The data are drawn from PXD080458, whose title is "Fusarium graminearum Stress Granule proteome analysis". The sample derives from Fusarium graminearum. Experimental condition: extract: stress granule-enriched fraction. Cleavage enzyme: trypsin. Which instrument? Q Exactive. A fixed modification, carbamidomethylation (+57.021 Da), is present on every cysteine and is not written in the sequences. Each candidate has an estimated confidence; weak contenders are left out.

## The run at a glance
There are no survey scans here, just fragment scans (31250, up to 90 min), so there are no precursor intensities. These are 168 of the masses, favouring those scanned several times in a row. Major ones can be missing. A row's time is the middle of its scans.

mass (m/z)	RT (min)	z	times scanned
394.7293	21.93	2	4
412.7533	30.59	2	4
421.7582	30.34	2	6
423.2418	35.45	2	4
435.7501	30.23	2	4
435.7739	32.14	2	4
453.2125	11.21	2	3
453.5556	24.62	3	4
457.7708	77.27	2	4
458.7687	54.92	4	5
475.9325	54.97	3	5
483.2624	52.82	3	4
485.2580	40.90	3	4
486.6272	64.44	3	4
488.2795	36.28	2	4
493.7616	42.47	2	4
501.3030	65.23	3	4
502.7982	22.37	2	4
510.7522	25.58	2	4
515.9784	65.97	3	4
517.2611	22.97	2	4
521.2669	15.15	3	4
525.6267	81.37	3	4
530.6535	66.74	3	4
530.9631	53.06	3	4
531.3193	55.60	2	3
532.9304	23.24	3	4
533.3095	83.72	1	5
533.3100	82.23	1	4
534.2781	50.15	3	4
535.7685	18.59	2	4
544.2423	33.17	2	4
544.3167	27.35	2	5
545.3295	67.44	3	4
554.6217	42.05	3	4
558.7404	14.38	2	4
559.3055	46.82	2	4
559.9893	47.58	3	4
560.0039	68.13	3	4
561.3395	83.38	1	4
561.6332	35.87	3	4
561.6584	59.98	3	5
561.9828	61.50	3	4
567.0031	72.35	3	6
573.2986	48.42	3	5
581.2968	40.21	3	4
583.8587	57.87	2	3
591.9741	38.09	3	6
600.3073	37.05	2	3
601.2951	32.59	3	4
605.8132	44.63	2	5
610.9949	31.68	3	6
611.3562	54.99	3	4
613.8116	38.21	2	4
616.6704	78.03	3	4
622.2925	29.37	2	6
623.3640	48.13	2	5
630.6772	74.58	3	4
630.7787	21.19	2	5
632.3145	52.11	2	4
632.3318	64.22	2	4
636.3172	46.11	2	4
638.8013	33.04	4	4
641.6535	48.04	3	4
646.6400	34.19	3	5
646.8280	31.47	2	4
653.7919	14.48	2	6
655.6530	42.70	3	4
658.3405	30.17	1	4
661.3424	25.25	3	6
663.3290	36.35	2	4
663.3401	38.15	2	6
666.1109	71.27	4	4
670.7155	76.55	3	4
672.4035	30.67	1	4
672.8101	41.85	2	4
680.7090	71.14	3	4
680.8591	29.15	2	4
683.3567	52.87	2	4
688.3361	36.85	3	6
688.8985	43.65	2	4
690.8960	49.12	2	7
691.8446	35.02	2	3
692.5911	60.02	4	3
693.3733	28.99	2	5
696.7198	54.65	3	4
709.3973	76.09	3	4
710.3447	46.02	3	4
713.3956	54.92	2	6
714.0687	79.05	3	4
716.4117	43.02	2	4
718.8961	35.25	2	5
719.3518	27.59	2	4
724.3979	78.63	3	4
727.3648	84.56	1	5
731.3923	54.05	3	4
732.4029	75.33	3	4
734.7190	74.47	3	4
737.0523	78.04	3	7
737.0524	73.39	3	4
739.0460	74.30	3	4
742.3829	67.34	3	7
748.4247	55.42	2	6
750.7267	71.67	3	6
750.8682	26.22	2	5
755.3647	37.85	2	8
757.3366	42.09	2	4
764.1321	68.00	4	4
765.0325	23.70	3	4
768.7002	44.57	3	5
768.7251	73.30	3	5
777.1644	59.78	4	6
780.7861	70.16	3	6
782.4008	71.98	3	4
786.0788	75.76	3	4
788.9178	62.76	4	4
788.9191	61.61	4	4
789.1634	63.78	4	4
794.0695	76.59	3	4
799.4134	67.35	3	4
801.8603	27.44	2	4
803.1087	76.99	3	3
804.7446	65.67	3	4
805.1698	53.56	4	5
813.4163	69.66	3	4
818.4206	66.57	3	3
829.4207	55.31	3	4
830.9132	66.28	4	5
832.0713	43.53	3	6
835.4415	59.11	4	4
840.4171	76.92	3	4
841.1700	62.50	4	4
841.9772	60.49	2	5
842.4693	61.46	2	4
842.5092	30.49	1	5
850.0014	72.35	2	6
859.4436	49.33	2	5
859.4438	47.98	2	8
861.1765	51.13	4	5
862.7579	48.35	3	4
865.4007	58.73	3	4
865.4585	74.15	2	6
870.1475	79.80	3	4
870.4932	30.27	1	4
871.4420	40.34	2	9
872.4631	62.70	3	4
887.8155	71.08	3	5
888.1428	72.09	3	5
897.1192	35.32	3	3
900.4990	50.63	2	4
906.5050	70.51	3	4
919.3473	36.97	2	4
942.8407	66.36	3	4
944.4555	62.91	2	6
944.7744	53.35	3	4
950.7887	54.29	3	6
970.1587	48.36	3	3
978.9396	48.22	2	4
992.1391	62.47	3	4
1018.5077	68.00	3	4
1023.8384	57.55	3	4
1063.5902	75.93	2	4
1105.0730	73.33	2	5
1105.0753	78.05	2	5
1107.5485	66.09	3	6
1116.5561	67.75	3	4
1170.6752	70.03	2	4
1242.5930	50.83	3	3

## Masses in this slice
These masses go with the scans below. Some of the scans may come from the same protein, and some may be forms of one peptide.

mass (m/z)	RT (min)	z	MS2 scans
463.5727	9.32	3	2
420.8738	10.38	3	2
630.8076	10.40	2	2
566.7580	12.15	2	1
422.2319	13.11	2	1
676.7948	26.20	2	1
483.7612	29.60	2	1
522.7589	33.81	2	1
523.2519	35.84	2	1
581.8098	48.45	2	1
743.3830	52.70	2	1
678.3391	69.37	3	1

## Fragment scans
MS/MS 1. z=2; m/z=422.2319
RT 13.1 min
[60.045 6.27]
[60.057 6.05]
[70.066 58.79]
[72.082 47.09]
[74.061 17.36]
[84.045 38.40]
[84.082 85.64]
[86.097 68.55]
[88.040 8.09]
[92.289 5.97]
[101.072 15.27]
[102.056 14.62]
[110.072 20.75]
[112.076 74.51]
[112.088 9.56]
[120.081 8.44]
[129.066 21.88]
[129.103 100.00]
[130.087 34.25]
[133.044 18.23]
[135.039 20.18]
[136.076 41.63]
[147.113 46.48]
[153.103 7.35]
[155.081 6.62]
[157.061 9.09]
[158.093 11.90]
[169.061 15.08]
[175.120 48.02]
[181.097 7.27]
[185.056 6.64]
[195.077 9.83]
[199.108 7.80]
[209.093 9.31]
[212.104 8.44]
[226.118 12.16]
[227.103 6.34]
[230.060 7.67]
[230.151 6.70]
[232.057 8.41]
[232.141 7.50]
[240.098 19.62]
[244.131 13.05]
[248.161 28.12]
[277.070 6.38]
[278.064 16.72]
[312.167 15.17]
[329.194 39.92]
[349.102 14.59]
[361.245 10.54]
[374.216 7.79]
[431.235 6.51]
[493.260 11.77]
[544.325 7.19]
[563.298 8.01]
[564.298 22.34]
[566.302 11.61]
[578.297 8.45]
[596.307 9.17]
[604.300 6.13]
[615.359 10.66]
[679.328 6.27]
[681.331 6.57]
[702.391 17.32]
Assigned peaks: y1+ at 147.11, y2+ at 248.16, y3+ at 361.25, b2+ at 240.10, b5+ at 596.31, y1-H2O+ at 129.10, y1-NH3+ at 130.09, y2-H2O+ at 230.15, b5-H2O+ at 578.30, a1+ at 84.05, a2+ at 212.10, Imm-T at 74.06, Imm-K-NH3 at 84.08, Imm-L/I at 86.10, Imm-D at 88.04, Imm-Q at 101.07
Putative peptide: [-17.0265]-QQDKLTK (55%)

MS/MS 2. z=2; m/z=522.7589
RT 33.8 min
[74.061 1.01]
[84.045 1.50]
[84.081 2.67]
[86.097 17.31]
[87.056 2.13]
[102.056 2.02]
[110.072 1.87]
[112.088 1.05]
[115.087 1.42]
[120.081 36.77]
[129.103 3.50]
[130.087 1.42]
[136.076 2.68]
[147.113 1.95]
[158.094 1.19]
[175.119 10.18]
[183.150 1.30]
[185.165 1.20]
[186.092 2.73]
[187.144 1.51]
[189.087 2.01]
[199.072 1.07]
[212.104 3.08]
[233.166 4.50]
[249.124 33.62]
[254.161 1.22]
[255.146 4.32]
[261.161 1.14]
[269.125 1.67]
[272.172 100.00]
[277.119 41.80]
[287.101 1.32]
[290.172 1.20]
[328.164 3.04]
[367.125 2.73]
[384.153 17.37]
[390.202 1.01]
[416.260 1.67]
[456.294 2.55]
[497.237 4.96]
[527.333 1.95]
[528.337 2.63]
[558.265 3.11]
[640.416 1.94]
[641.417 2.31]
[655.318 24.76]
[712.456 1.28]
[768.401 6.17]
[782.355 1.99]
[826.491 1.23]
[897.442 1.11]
Assigned peaks: y1+ at 175.12, y2+ at 272.17, y5+ at 558.27, y6+ at 655.32, y6++ at 328.16, y7+ at 768.40, y8+ at 897.44, b2+ at 277.12, b3+ at 390.20, y1-NH3+ at 158.09, y2-H2O+ at 254.16, y2-NH3+ at 255.15, a2+ at 249.12, int PN at 212.10, int PNG at 269.13, int NGD at 287.10, int PNGD at 384.15, Imm-E-H2O at 84.05, Imm-L/I at 86.10, Imm-N at 87.06, Imm-E at 102.06, Imm-R-NH3 at 112.09, Imm-F at 120.08
Putative peptide: FELPNGDPR (99%)

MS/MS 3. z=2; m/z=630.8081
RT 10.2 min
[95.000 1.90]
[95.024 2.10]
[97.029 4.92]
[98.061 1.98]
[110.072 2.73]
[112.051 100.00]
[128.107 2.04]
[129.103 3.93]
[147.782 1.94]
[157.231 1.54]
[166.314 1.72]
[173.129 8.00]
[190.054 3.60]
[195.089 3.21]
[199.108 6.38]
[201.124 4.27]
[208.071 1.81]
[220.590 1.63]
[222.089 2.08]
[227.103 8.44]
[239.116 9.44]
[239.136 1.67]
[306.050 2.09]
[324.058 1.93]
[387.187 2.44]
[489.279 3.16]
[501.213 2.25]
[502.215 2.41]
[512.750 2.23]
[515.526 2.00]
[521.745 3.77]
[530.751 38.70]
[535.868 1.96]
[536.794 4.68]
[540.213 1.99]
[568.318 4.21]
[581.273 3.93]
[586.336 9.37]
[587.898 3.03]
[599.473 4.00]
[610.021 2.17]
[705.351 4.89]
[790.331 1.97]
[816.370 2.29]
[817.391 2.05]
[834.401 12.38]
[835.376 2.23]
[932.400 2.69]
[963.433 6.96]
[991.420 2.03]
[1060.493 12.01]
Assigned peaks: y4+ at 489.28, y6+ at 705.35, y7+ at 834.40, y8+ at 963.43, y9+ at 1060.49, y9++ at 530.75, y10++ at 581.27, b2+ at 201.12, y1-H2O+ at 129.10, y9-H2O++ at 521.75, a2+ at 173.13
Putative peptide: VTPEESEEGRK (99%)

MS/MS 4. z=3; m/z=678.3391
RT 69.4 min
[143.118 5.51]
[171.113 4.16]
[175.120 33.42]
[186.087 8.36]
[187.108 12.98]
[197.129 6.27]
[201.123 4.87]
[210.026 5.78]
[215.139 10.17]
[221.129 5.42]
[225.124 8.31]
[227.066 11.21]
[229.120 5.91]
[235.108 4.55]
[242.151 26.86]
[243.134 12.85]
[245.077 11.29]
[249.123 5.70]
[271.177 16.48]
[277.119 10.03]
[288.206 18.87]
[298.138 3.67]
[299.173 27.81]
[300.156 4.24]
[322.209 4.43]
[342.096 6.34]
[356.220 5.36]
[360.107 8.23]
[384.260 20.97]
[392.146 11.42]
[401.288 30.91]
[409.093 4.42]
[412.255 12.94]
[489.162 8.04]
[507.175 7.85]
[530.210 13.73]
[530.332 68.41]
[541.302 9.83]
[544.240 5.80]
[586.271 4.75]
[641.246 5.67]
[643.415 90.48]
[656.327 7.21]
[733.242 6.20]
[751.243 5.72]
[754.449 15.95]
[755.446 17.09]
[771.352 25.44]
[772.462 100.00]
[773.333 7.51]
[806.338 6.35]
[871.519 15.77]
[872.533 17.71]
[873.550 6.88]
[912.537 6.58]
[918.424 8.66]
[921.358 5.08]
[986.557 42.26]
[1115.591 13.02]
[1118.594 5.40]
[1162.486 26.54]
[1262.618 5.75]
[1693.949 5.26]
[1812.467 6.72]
Assigned peaks: y1+ at 175.12, y2+ at 288.21, y3+ at 401.29, y4+ at 530.33, y5+ at 643.42, y5++ at 322.21, y6+ at 772.46, y7+ at 871.52, y8+ at 986.56, y9+ at 1115.59, b2+ at 242.15, b3+ at 299.17, b4+ at 412.26, b5+ at 541.30, b6+ at 656.33, b7+ at 771.35, b8+ at 918.42, b10+ at 1162.49, y3-NH3+ at 384.26, y6-H2O+ at 754.45, b2-NH3+ at 225.12, a3+ at 271.18, int GI-CO at 143.12, int GI at 171.11, int QG at 186.09, int VE-CO at 201.12, int IE-CO at 215.14, int ED-H2O at 227.07, int VE at 229.12, int IE at 243.13, int ED at 245.08, int FE-CO at 249.12, int FE at 277.12, int GIE at 300.16, int EDD-H2O at 342.10, int LEI at 356.22, int EDD at 360.11, int DFE at 392.15, int EDDF at 507.18
Putative peptide: LQGIEDDFEDVELEILR (99%)

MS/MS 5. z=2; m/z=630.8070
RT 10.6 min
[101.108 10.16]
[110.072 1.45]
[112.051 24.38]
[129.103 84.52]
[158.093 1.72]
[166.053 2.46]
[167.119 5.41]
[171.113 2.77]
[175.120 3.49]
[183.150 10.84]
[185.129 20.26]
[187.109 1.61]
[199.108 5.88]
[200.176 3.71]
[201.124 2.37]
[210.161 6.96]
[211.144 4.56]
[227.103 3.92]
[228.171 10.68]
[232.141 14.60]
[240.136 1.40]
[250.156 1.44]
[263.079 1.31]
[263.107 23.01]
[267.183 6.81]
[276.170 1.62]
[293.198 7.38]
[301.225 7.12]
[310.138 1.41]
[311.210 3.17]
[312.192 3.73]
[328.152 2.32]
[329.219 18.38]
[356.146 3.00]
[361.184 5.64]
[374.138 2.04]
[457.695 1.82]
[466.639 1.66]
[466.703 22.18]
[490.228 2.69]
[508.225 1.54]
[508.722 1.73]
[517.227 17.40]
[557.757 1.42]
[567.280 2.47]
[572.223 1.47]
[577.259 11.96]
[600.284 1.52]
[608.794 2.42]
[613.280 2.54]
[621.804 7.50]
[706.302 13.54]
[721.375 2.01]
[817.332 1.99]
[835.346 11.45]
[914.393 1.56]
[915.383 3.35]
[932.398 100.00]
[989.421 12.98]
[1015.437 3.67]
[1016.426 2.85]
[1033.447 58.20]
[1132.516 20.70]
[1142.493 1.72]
Assigned peaks: y1+ at 175.12, y2+ at 232.14, y3+ at 361.18, y4+ at 490.23, y5+ at 577.26, y6+ at 706.30, y7+ at 835.35, y8+ at 932.40, y8++ at 466.70, y9+ at 1033.45, y9++ at 517.23, y10+ at 1132.52, b2+ at 228.17, b3+ at 329.22, y1-NH3+ at 158.09, y7-H2O+ at 817.33, y8-H2O+ at 914.39, y8-H2O++ at 457.70, y9-H2O+ at 1015.44, y9-NH3+ at 1016.43, y9-H2O++ at 508.23, y10-H2O++ at 557.76, b2-H2O+ at 210.16, b2-NH3+ at 211.14, b3-H2O+ at 311.21, b3-NH3+ at 312.19, a1+ at 101.11, a2+ at 200.18, a3+ at 301.23, precursor-H2O++ at 621.80, int TP-CO at 171.11, int TP at 199.11, int VT at 201.12, int PE at 227.10, int TPE at 328.15, int PEE at 356.15, int PEESE at 572.22, y9-H2O++ isotope at 508.72
Putative peptide: KVTPEESEEGR (99%)

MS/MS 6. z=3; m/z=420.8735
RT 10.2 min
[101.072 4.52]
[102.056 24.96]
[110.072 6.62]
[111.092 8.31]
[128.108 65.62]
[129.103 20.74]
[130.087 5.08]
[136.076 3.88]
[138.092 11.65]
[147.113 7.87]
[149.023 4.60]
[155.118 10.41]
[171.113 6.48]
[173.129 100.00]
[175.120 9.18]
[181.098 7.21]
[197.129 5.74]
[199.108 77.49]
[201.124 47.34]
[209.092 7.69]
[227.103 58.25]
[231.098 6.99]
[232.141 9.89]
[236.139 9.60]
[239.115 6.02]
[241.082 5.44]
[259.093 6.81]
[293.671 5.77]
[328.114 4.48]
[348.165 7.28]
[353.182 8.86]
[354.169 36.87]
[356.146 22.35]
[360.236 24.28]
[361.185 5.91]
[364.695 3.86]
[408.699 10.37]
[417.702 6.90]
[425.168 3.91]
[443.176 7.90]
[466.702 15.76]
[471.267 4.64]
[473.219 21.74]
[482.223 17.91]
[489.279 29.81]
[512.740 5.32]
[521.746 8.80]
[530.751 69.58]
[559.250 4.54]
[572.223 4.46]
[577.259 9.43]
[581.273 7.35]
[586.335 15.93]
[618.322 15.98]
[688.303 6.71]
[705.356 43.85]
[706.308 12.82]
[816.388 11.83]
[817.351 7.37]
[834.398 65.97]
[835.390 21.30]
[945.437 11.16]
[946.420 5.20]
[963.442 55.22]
Same neutral mass as scan 3, at another charge and at about the same time. Shared peaks include scan 3's b2+, y4+, y6+, y7+, y8+, y9++ and y10++.
Assigned peaks: y1+ at 147.11, y3+ at 360.24, y4+ at 489.28, y5+ at 618.32, y6+ at 705.36, y6++ at 353.18, y7+ at 834.40, y7++ at 417.70, y8+ at 963.44, y8++ at 482.22, y9++ at 530.75, y9+++ at 354.17, y10++ at 581.27, b2+ at 201.12, y1-H2O+ at 129.10, y1-NH3+ at 130.09, y4-H2O+ at 471.27, y4-H2O++ at 236.14, y7-H2O+ at 816.39, y7-H2O++ at 408.70, y8-H2O+ at 945.44, y8-NH3+ at 946.42, y8-H2O++ at 473.22, y9-H2O++ at 521.75, a2+ at 173.13, int TP-CO at 171.11, int TP-H2O at 181.10, int TP at 199.11, int PE-H2O at 209.09, int PE at 227.10, int EE-CO at 231.10, int EE-H2O at 241.08, int EE at 259.09, int PEE at 356.15, int PEES at 443.18, int PEESE at 572.22, Imm-E at 102.06
Putative peptide: VTPEESEEGRK (99%)

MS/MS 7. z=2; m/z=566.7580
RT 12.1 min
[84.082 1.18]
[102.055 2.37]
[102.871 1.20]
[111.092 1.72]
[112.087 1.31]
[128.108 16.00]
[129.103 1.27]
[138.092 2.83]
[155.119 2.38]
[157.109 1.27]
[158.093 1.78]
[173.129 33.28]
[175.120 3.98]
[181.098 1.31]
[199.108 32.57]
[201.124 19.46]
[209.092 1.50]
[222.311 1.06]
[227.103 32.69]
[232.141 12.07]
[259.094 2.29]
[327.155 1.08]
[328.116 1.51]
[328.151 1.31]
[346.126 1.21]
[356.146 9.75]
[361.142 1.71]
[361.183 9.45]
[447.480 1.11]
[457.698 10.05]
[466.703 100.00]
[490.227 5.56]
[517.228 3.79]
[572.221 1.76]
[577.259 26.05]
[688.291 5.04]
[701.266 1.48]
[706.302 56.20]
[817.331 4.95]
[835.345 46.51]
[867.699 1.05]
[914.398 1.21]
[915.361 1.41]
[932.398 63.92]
Against scan 6, this peptide measures about 128.10 Da lighter. The peaks in common include that scan's b2+. Shifted by that mass: that scan's y3+ to 232.14 (y2+ here), y4+ to 361.18 (y3+ here), y5+ to 490.23 (y4+ here), y6+ to 577.26 (y5+ here), y7+ to 706.30 (y6+ here).
Assigned peaks: y1+ at 175.12, y2+ at 232.14, y3+ at 361.18, y4+ at 490.23, y5+ at 577.26, y6+ at 706.30, y7+ at 835.35, y8+ at 932.40, y8++ at 466.70, y9++ at 517.23, b2+ at 201.12, y1-H2O+ at 157.11, y1-NH3+ at 158.09, y6-H2O+ at 688.29, y7-H2O+ at 817.33, y8-H2O++ at 457.70, a2+ at 173.13, int TP-H2O at 181.10, int TP at 199.11, int PE-H2O at 209.09, int PE at 227.10, int EE at 259.09, int EES-H2O at 328.12, int TPE at 328.15, int EES at 346.13, int PEE at 356.15, int PEESE at 572.22, int PEESEE at 701.27, Imm-E at 102.06, Imm-R-NH3 at 112.09
Putative peptide: VTPEESEEGR (99%)

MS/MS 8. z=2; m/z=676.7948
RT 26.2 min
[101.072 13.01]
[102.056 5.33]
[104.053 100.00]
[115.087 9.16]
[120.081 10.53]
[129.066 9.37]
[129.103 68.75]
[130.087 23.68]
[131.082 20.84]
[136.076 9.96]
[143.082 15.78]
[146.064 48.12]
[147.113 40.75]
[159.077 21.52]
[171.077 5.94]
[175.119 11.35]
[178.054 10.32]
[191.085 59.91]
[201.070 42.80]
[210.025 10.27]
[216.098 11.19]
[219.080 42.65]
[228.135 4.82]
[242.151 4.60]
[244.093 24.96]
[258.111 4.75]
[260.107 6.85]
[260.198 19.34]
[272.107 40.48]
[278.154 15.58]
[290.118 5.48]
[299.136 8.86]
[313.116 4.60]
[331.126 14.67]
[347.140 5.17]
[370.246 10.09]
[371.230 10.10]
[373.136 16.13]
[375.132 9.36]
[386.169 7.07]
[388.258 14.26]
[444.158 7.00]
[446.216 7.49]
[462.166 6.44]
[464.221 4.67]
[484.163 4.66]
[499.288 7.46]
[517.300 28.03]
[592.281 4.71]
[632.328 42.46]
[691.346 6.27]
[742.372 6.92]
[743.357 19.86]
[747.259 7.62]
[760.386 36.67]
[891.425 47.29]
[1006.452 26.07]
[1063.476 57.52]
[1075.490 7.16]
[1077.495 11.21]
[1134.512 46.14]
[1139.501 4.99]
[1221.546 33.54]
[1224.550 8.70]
Assigned peaks: y1+ at 147.11, y2+ at 260.20, y3+ at 388.26, y4+ at 517.30, y5+ at 632.33, y6+ at 760.39, y7+ at 891.43, y7++ at 446.22, y8+ at 1006.45, y9+ at 1063.48, y10+ at 1134.51, y11+ at 1221.55, b2+ at 219.08, b3+ at 290.12, b4+ at 347.14, b5+ at 462.17, y1-H2O+ at 129.10, y1-NH3+ at 130.09, y3-H2O+ at 370.25, y3-NH3+ at 371.23, y4-H2O+ at 499.29, y6-H2O+ at 742.37, y6-NH3+ at 743.36, b2-H2O+ at 201.07, b3-H2O+ at 272.11, b5-H2O+ at 444.16, a2+ at 191.09, int AG at 129.07, int SA-CO at 131.08, int SA at 159.08, int SAG at 216.10, int QL at 242.15, int QD at 244.09, int EQ at 258.11, int MQ at 260.11, int SAGD at 331.13, int QDE at 373.14, int DMQ at 375.13, Imm-Q at 101.07, Imm-E at 102.06, Imm-M at 104.05
Putative peptide: MSAGDMQDEQLK (99%)
Looks chimeric with: KFADAEVQADMK (2+), giving y2+ at 278.15, y4+ at 464.22, y5+ at 592.28, y6+ at 691.35, y10+ at 1077.50

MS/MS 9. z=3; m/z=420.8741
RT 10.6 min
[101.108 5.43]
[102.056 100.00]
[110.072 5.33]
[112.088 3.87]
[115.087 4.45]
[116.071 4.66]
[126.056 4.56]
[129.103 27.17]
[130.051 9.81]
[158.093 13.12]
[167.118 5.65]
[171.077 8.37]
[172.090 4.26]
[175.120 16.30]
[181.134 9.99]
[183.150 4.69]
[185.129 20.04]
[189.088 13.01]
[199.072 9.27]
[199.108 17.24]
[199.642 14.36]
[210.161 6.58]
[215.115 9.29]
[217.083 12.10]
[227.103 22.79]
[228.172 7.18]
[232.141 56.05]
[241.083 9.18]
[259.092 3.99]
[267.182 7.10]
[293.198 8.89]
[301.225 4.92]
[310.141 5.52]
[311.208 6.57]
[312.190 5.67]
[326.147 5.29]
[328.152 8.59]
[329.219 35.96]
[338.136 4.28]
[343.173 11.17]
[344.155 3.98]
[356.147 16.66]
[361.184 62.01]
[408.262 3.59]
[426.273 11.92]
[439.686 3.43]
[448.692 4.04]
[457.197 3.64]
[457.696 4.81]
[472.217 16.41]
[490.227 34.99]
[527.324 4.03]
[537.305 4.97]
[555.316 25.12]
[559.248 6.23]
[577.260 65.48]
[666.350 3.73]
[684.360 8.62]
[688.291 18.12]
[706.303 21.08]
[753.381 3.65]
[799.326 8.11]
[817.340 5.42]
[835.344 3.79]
Same neutral mass as scan 5, in a different charge state and at about the same time. Recurring here: that scan's b3+, y1+, y2+, y3+, y4+, y5+, y6+ and y7+.
Assigned peaks: y1+ at 175.12, y2+ at 232.14, y3+ at 361.18, y4+ at 490.23, y5+ at 577.26, y6+ at 706.30, y7+ at 835.34, b2+ at 228.17, b3+ at 329.22, b4+ at 426.27, b5+ at 555.32, b6+ at 684.36, y1-NH3+ at 158.09, y2-NH3+ at 215.12, y3-H2O+ at 343.17, y3-NH3+ at 344.16, y3-H2O++ at 172.09, y4-H2O+ at 472.22, y5-H2O+ at 559.25, y6-H2O+ at 688.29, y7-H2O+ at 817.34, y8-H2O++ at 457.70, b2-H2O+ at 210.16, b3-H2O+ at 311.21, b3-NH3+ at 312.19, b4-H2O+ at 408.26, b5-H2O+ at 537.31, b6-H2O+ at 666.35, b7-H2O+ at 753.38, a1+ at 101.11, a3+ at 301.23, a5+ at 527.32, int ES-CO at 189.09, int ES-H2O at 199.07, int TP at 199.11, int ES at 217.08, int PE at 227.10, int EE-H2O at 241.08, int EE at 259.09, int TPE-H2O at 310.14, int TPE at 328.15, int PEE-H2O at 338.14, int PEE at 356.15, int TPEE at 457.20, Imm-E at 102.06, Imm-R-NH3 at 112.09
Putative peptide: KVTPEESEEGR (99%)

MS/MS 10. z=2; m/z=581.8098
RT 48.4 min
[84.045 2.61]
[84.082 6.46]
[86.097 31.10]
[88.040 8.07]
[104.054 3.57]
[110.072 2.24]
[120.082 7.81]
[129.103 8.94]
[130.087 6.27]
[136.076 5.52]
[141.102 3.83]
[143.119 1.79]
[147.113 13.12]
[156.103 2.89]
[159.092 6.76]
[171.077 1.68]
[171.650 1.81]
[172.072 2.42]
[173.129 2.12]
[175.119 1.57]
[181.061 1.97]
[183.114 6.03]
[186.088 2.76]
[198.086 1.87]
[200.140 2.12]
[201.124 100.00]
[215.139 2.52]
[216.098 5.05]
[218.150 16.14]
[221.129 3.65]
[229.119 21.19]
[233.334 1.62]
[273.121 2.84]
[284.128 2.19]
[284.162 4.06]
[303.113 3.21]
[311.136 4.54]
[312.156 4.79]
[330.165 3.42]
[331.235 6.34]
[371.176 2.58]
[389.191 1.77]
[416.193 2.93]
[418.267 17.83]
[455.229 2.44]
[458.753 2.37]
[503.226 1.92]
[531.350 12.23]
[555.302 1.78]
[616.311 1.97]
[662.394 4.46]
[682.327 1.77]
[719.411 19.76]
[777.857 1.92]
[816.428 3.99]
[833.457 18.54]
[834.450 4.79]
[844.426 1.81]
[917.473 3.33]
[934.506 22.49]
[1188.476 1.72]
Assigned peaks: y1+ at 147.11, y2+ at 218.15, y3+ at 331.24, y4+ at 418.27, y5+ at 531.35, y6+ at 662.39, y7+ at 719.41, y8+ at 833.46, y9+ at 934.51, b2+ at 229.12, b3+ at 330.17, y1-H2O+ at 129.10, y1-NH3+ at 130.09, y2-H2O+ at 200.14, y8-NH3+ at 816.43, y9-NH3+ at 917.47, y9-H2O++ at 458.75, b3-H2O+ at 312.16, a1+ at 88.04, a2+ at 201.12, int NG at 172.07, int TN-H2O at 198.09, int LT at 215.14, int TN at 216.10, int TNG at 273.12, int NGM at 303.11, Imm-K-NH3 at 84.08, Imm-L/I at 86.10, Imm-M at 104.05
Putative peptide: DLTNGMLSLAK (99%)

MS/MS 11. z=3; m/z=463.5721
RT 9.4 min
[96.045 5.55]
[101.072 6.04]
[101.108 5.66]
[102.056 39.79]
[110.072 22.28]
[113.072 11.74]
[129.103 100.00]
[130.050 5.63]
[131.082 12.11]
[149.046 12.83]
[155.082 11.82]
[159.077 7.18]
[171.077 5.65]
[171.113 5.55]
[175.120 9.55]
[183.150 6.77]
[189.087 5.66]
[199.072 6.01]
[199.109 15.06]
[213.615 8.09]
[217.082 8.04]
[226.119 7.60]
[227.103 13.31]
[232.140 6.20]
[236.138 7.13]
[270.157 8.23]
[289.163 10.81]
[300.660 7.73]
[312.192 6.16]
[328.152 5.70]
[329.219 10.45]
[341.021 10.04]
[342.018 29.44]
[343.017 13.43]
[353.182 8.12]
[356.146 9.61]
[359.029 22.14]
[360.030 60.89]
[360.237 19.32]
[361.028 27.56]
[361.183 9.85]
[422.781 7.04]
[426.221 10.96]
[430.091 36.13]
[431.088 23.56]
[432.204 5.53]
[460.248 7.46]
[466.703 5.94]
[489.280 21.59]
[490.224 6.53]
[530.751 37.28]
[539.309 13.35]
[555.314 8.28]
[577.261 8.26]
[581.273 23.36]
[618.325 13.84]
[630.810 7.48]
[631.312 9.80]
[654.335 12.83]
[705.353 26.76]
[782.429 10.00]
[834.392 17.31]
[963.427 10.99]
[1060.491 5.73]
Against scan 3, this peptide measures about 128.09 Da heavier. Recurring here: scan 3's y4+, y6+, y7+, y8+, y9+, y9++ and y10++. Shifted by that mass: scan 3's b2+ to 329.22 (b3+ here).
Assigned peaks: y3+ at 360.24, y4+ at 489.28, y5+ at 618.33, y6+ at 705.35, y6++ at 353.18, y7+ at 834.39, y8+ at 963.43, y9+ at 1060.49, y9++ at 530.75, y10++ at 581.27, y11++ at 630.81, b3+ at 329.22, b5+ at 555.31, y1-H2O+ at 129.10, y4-H2O++ at 236.14, y5-H2O++ at 300.66, b3-NH3+ at 312.19, a1+ at 101.11, int TPE at 328.15, int PEE at 356.15, Imm-E at 102.06, y11++ isotope at 631.31
Putative peptide: KVTPEESEEGRK (99%)

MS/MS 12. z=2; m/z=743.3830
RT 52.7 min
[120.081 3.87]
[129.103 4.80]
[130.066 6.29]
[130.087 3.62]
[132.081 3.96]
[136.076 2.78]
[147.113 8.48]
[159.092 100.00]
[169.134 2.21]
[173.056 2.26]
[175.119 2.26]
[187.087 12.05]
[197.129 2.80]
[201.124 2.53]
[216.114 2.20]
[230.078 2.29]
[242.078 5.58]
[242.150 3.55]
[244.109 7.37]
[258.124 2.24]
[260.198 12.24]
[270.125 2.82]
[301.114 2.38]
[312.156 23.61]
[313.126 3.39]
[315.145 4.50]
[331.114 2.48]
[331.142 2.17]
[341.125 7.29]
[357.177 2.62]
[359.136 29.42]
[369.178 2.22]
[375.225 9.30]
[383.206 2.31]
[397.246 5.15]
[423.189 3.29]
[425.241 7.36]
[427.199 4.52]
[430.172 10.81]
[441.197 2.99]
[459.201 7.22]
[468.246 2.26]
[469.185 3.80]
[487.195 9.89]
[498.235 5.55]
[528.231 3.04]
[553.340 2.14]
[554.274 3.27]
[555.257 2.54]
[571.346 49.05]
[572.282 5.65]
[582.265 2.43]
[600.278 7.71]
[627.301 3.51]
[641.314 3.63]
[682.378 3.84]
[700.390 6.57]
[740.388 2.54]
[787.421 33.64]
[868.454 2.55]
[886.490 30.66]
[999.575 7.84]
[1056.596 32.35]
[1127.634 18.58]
Assigned peaks: y1+ at 147.11, y2+ at 260.20, y3+ at 375.23, y5+ at 571.35, y6+ at 700.39, y7+ at 787.42, y8+ at 886.49, y9+ at 999.58, y10+ at 1056.60, y11+ at 1127.63, b2+ at 173.06, b3+ at 359.14, b4+ at 430.17, b5+ at 487.20, b6+ at 600.28, y1-H2O+ at 129.10, y1-NH3+ at 130.09, y5-H2O+ at 553.34, y6-H2O+ at 682.38, b3-H2O+ at 341.13, b5-H2O+ at 469.19, b6-H2O+ at 582.27, a3+ at 331.14, a5+ at 459.20, a6+ at 572.28, int PV-CO at 169.13, int PV at 197.13, int GW-CO at 216.11, int AGL at 242.15, int GW at 244.11, int WA at 258.12, int PVD at 312.16, int GWA at 315.15, int PVDI at 425.24, int EPVD at 441.20, Imm-W at 159.09
Putative peptide: DGWAGLVSEPVDIK (99%)

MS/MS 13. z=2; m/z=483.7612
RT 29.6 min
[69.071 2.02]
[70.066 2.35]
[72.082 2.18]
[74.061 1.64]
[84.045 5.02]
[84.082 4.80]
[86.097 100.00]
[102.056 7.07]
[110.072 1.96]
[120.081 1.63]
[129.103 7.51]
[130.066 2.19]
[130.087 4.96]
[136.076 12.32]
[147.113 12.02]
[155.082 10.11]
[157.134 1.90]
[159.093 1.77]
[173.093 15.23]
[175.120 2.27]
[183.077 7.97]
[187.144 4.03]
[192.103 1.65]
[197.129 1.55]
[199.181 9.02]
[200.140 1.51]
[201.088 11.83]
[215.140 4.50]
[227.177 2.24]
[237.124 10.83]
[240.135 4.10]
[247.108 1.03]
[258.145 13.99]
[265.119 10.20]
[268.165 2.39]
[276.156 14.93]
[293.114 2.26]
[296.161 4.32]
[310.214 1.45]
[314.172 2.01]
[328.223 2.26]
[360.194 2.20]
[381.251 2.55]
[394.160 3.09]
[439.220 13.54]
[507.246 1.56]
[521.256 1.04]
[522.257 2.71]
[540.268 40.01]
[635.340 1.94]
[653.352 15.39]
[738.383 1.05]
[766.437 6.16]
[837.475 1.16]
Assigned peaks: y1+ at 147.11, y2+ at 276.16, y3+ at 439.22, y4+ at 540.27, y5+ at 653.35, y6+ at 766.44, y7+ at 837.48, b2+ at 201.09, b3+ at 314.17, y1-H2O+ at 129.10, y1-NH3+ at 130.09, y2-H2O+ at 258.15, y4-H2O+ at 522.26, y5-H2O+ at 635.34, b2-H2O+ at 183.08, b3-H2O+ at 296.16, a1+ at 102.06, a2+ at 173.09, int IT-CO at 187.14, int IT-H2O at 197.13, int LI-CO at 199.18, int IT at 215.14, int LI at 227.18, int TY-CO at 237.12, int TY-H2O at 247.11, int TY at 265.12, int YE at 293.11, int LIT-H2O at 310.21, int LIT at 328.22, int TYE at 394.16, int ITYE at 507.25, Imm-T at 74.06, Imm-E-H2O at 84.05, Imm-K-NH3 at 84.08, Imm-L/I at 86.10, Imm-Y at 136.08
Putative peptide: EALITYEK (99%)

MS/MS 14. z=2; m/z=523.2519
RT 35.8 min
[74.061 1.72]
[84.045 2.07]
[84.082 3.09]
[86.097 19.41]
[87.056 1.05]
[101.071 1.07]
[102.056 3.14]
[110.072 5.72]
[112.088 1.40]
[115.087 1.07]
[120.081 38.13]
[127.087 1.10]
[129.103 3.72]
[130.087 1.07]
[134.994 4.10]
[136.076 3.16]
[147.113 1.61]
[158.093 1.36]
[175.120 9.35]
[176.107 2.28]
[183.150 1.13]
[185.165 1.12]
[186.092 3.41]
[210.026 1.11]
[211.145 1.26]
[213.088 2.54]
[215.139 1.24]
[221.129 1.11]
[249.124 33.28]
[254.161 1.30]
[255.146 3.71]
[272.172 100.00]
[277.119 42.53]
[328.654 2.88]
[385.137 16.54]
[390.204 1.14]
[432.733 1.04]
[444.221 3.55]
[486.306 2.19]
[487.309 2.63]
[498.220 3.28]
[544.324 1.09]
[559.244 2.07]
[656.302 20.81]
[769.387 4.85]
Compared with scan 2, this peptide measures about 0.99 Da heavier. Shared peaks include scan 2's b2+, b3+, y1+ and y2+. Moved by the same mass, divided by the ion's charge: scan 2's y5+ to 559.24, y6+ to 656.30, y6++ to 328.65, y7+ to 769.39.
Assigned peaks: y1+ at 175.12, y2+ at 272.17, y4+ at 444.22, y5+ at 559.24, y6+ at 656.30, y6++ at 328.65, y7+ at 769.39, b2+ at 277.12, b3+ at 390.20, y1-NH3+ at 158.09, y2-H2O+ at 254.16, y2-NH3+ at 255.15, a2+ at 249.12, int LP-CO at 183.15, int LP at 211.15, int PN[+0.9840] at 213.09, int PN[+0.9840]GD at 385.14, Imm-E-H2O at 84.05, Imm-L/I at 86.10, Imm-E at 102.06, Imm-R-NH3 at 112.09, Imm-F at 120.08
Putative peptide: FELPN[+0.9840]GDPR (99%)

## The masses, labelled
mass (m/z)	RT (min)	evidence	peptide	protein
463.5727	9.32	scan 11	KVTPEESEEGRK	Nucleosome assembly protein (A0A4U9F585)
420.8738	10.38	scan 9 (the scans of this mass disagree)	KVTPEESEEGR	Nucleosome assembly protein (A0A4U9F585)
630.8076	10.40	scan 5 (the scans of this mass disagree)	KVTPEESEEGR	Nucleosome assembly protein (A0A4U9F585)
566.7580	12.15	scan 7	VTPEESEEGR	Nucleosome assembly protein (A0A4U9F585)
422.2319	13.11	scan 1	[-17.0265]-QQDKLTK (uncertain)	Nucleosome assembly protein (A0A4U9F585), if the peptide is right
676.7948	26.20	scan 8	MSAGDMQDEQLK	Nucleosome assembly protein (A0A4U9F585)
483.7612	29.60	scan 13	EALITYEK	Nucleosome assembly protein (A0A4U9F585)
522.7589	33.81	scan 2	FELPNGDPR	Nucleosome assembly protein (A0A4U9F585)
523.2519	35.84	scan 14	FELPN[+0.9840]GDPR	Nucleosome assembly protein (A0A4U9F585)
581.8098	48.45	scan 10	DLTNGMLSLAK	Nucleosome assembly protein (A0A4U9F585)
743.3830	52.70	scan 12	DGWAGLVSEPVDIK	Nucleosome assembly protein (A0A4U9F585)
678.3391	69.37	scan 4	LQGIEDDFEDVELEILR	Nucleosome assembly protein (A0A4U9F585)

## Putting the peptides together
- Scans 2, 3, 4, 5, 6, 7, 8, 9, 10, 11, 12, 13 and 14: 10 peptides of Nucleosome assembly protein (FUG_LOCUS421383, A0A4U9F585, Gibberella zeae). These scans cover residues 12-48, 107-115, 145-158, 164-174 and 219-230 of its 321 residues. Scan 1 may belong here too.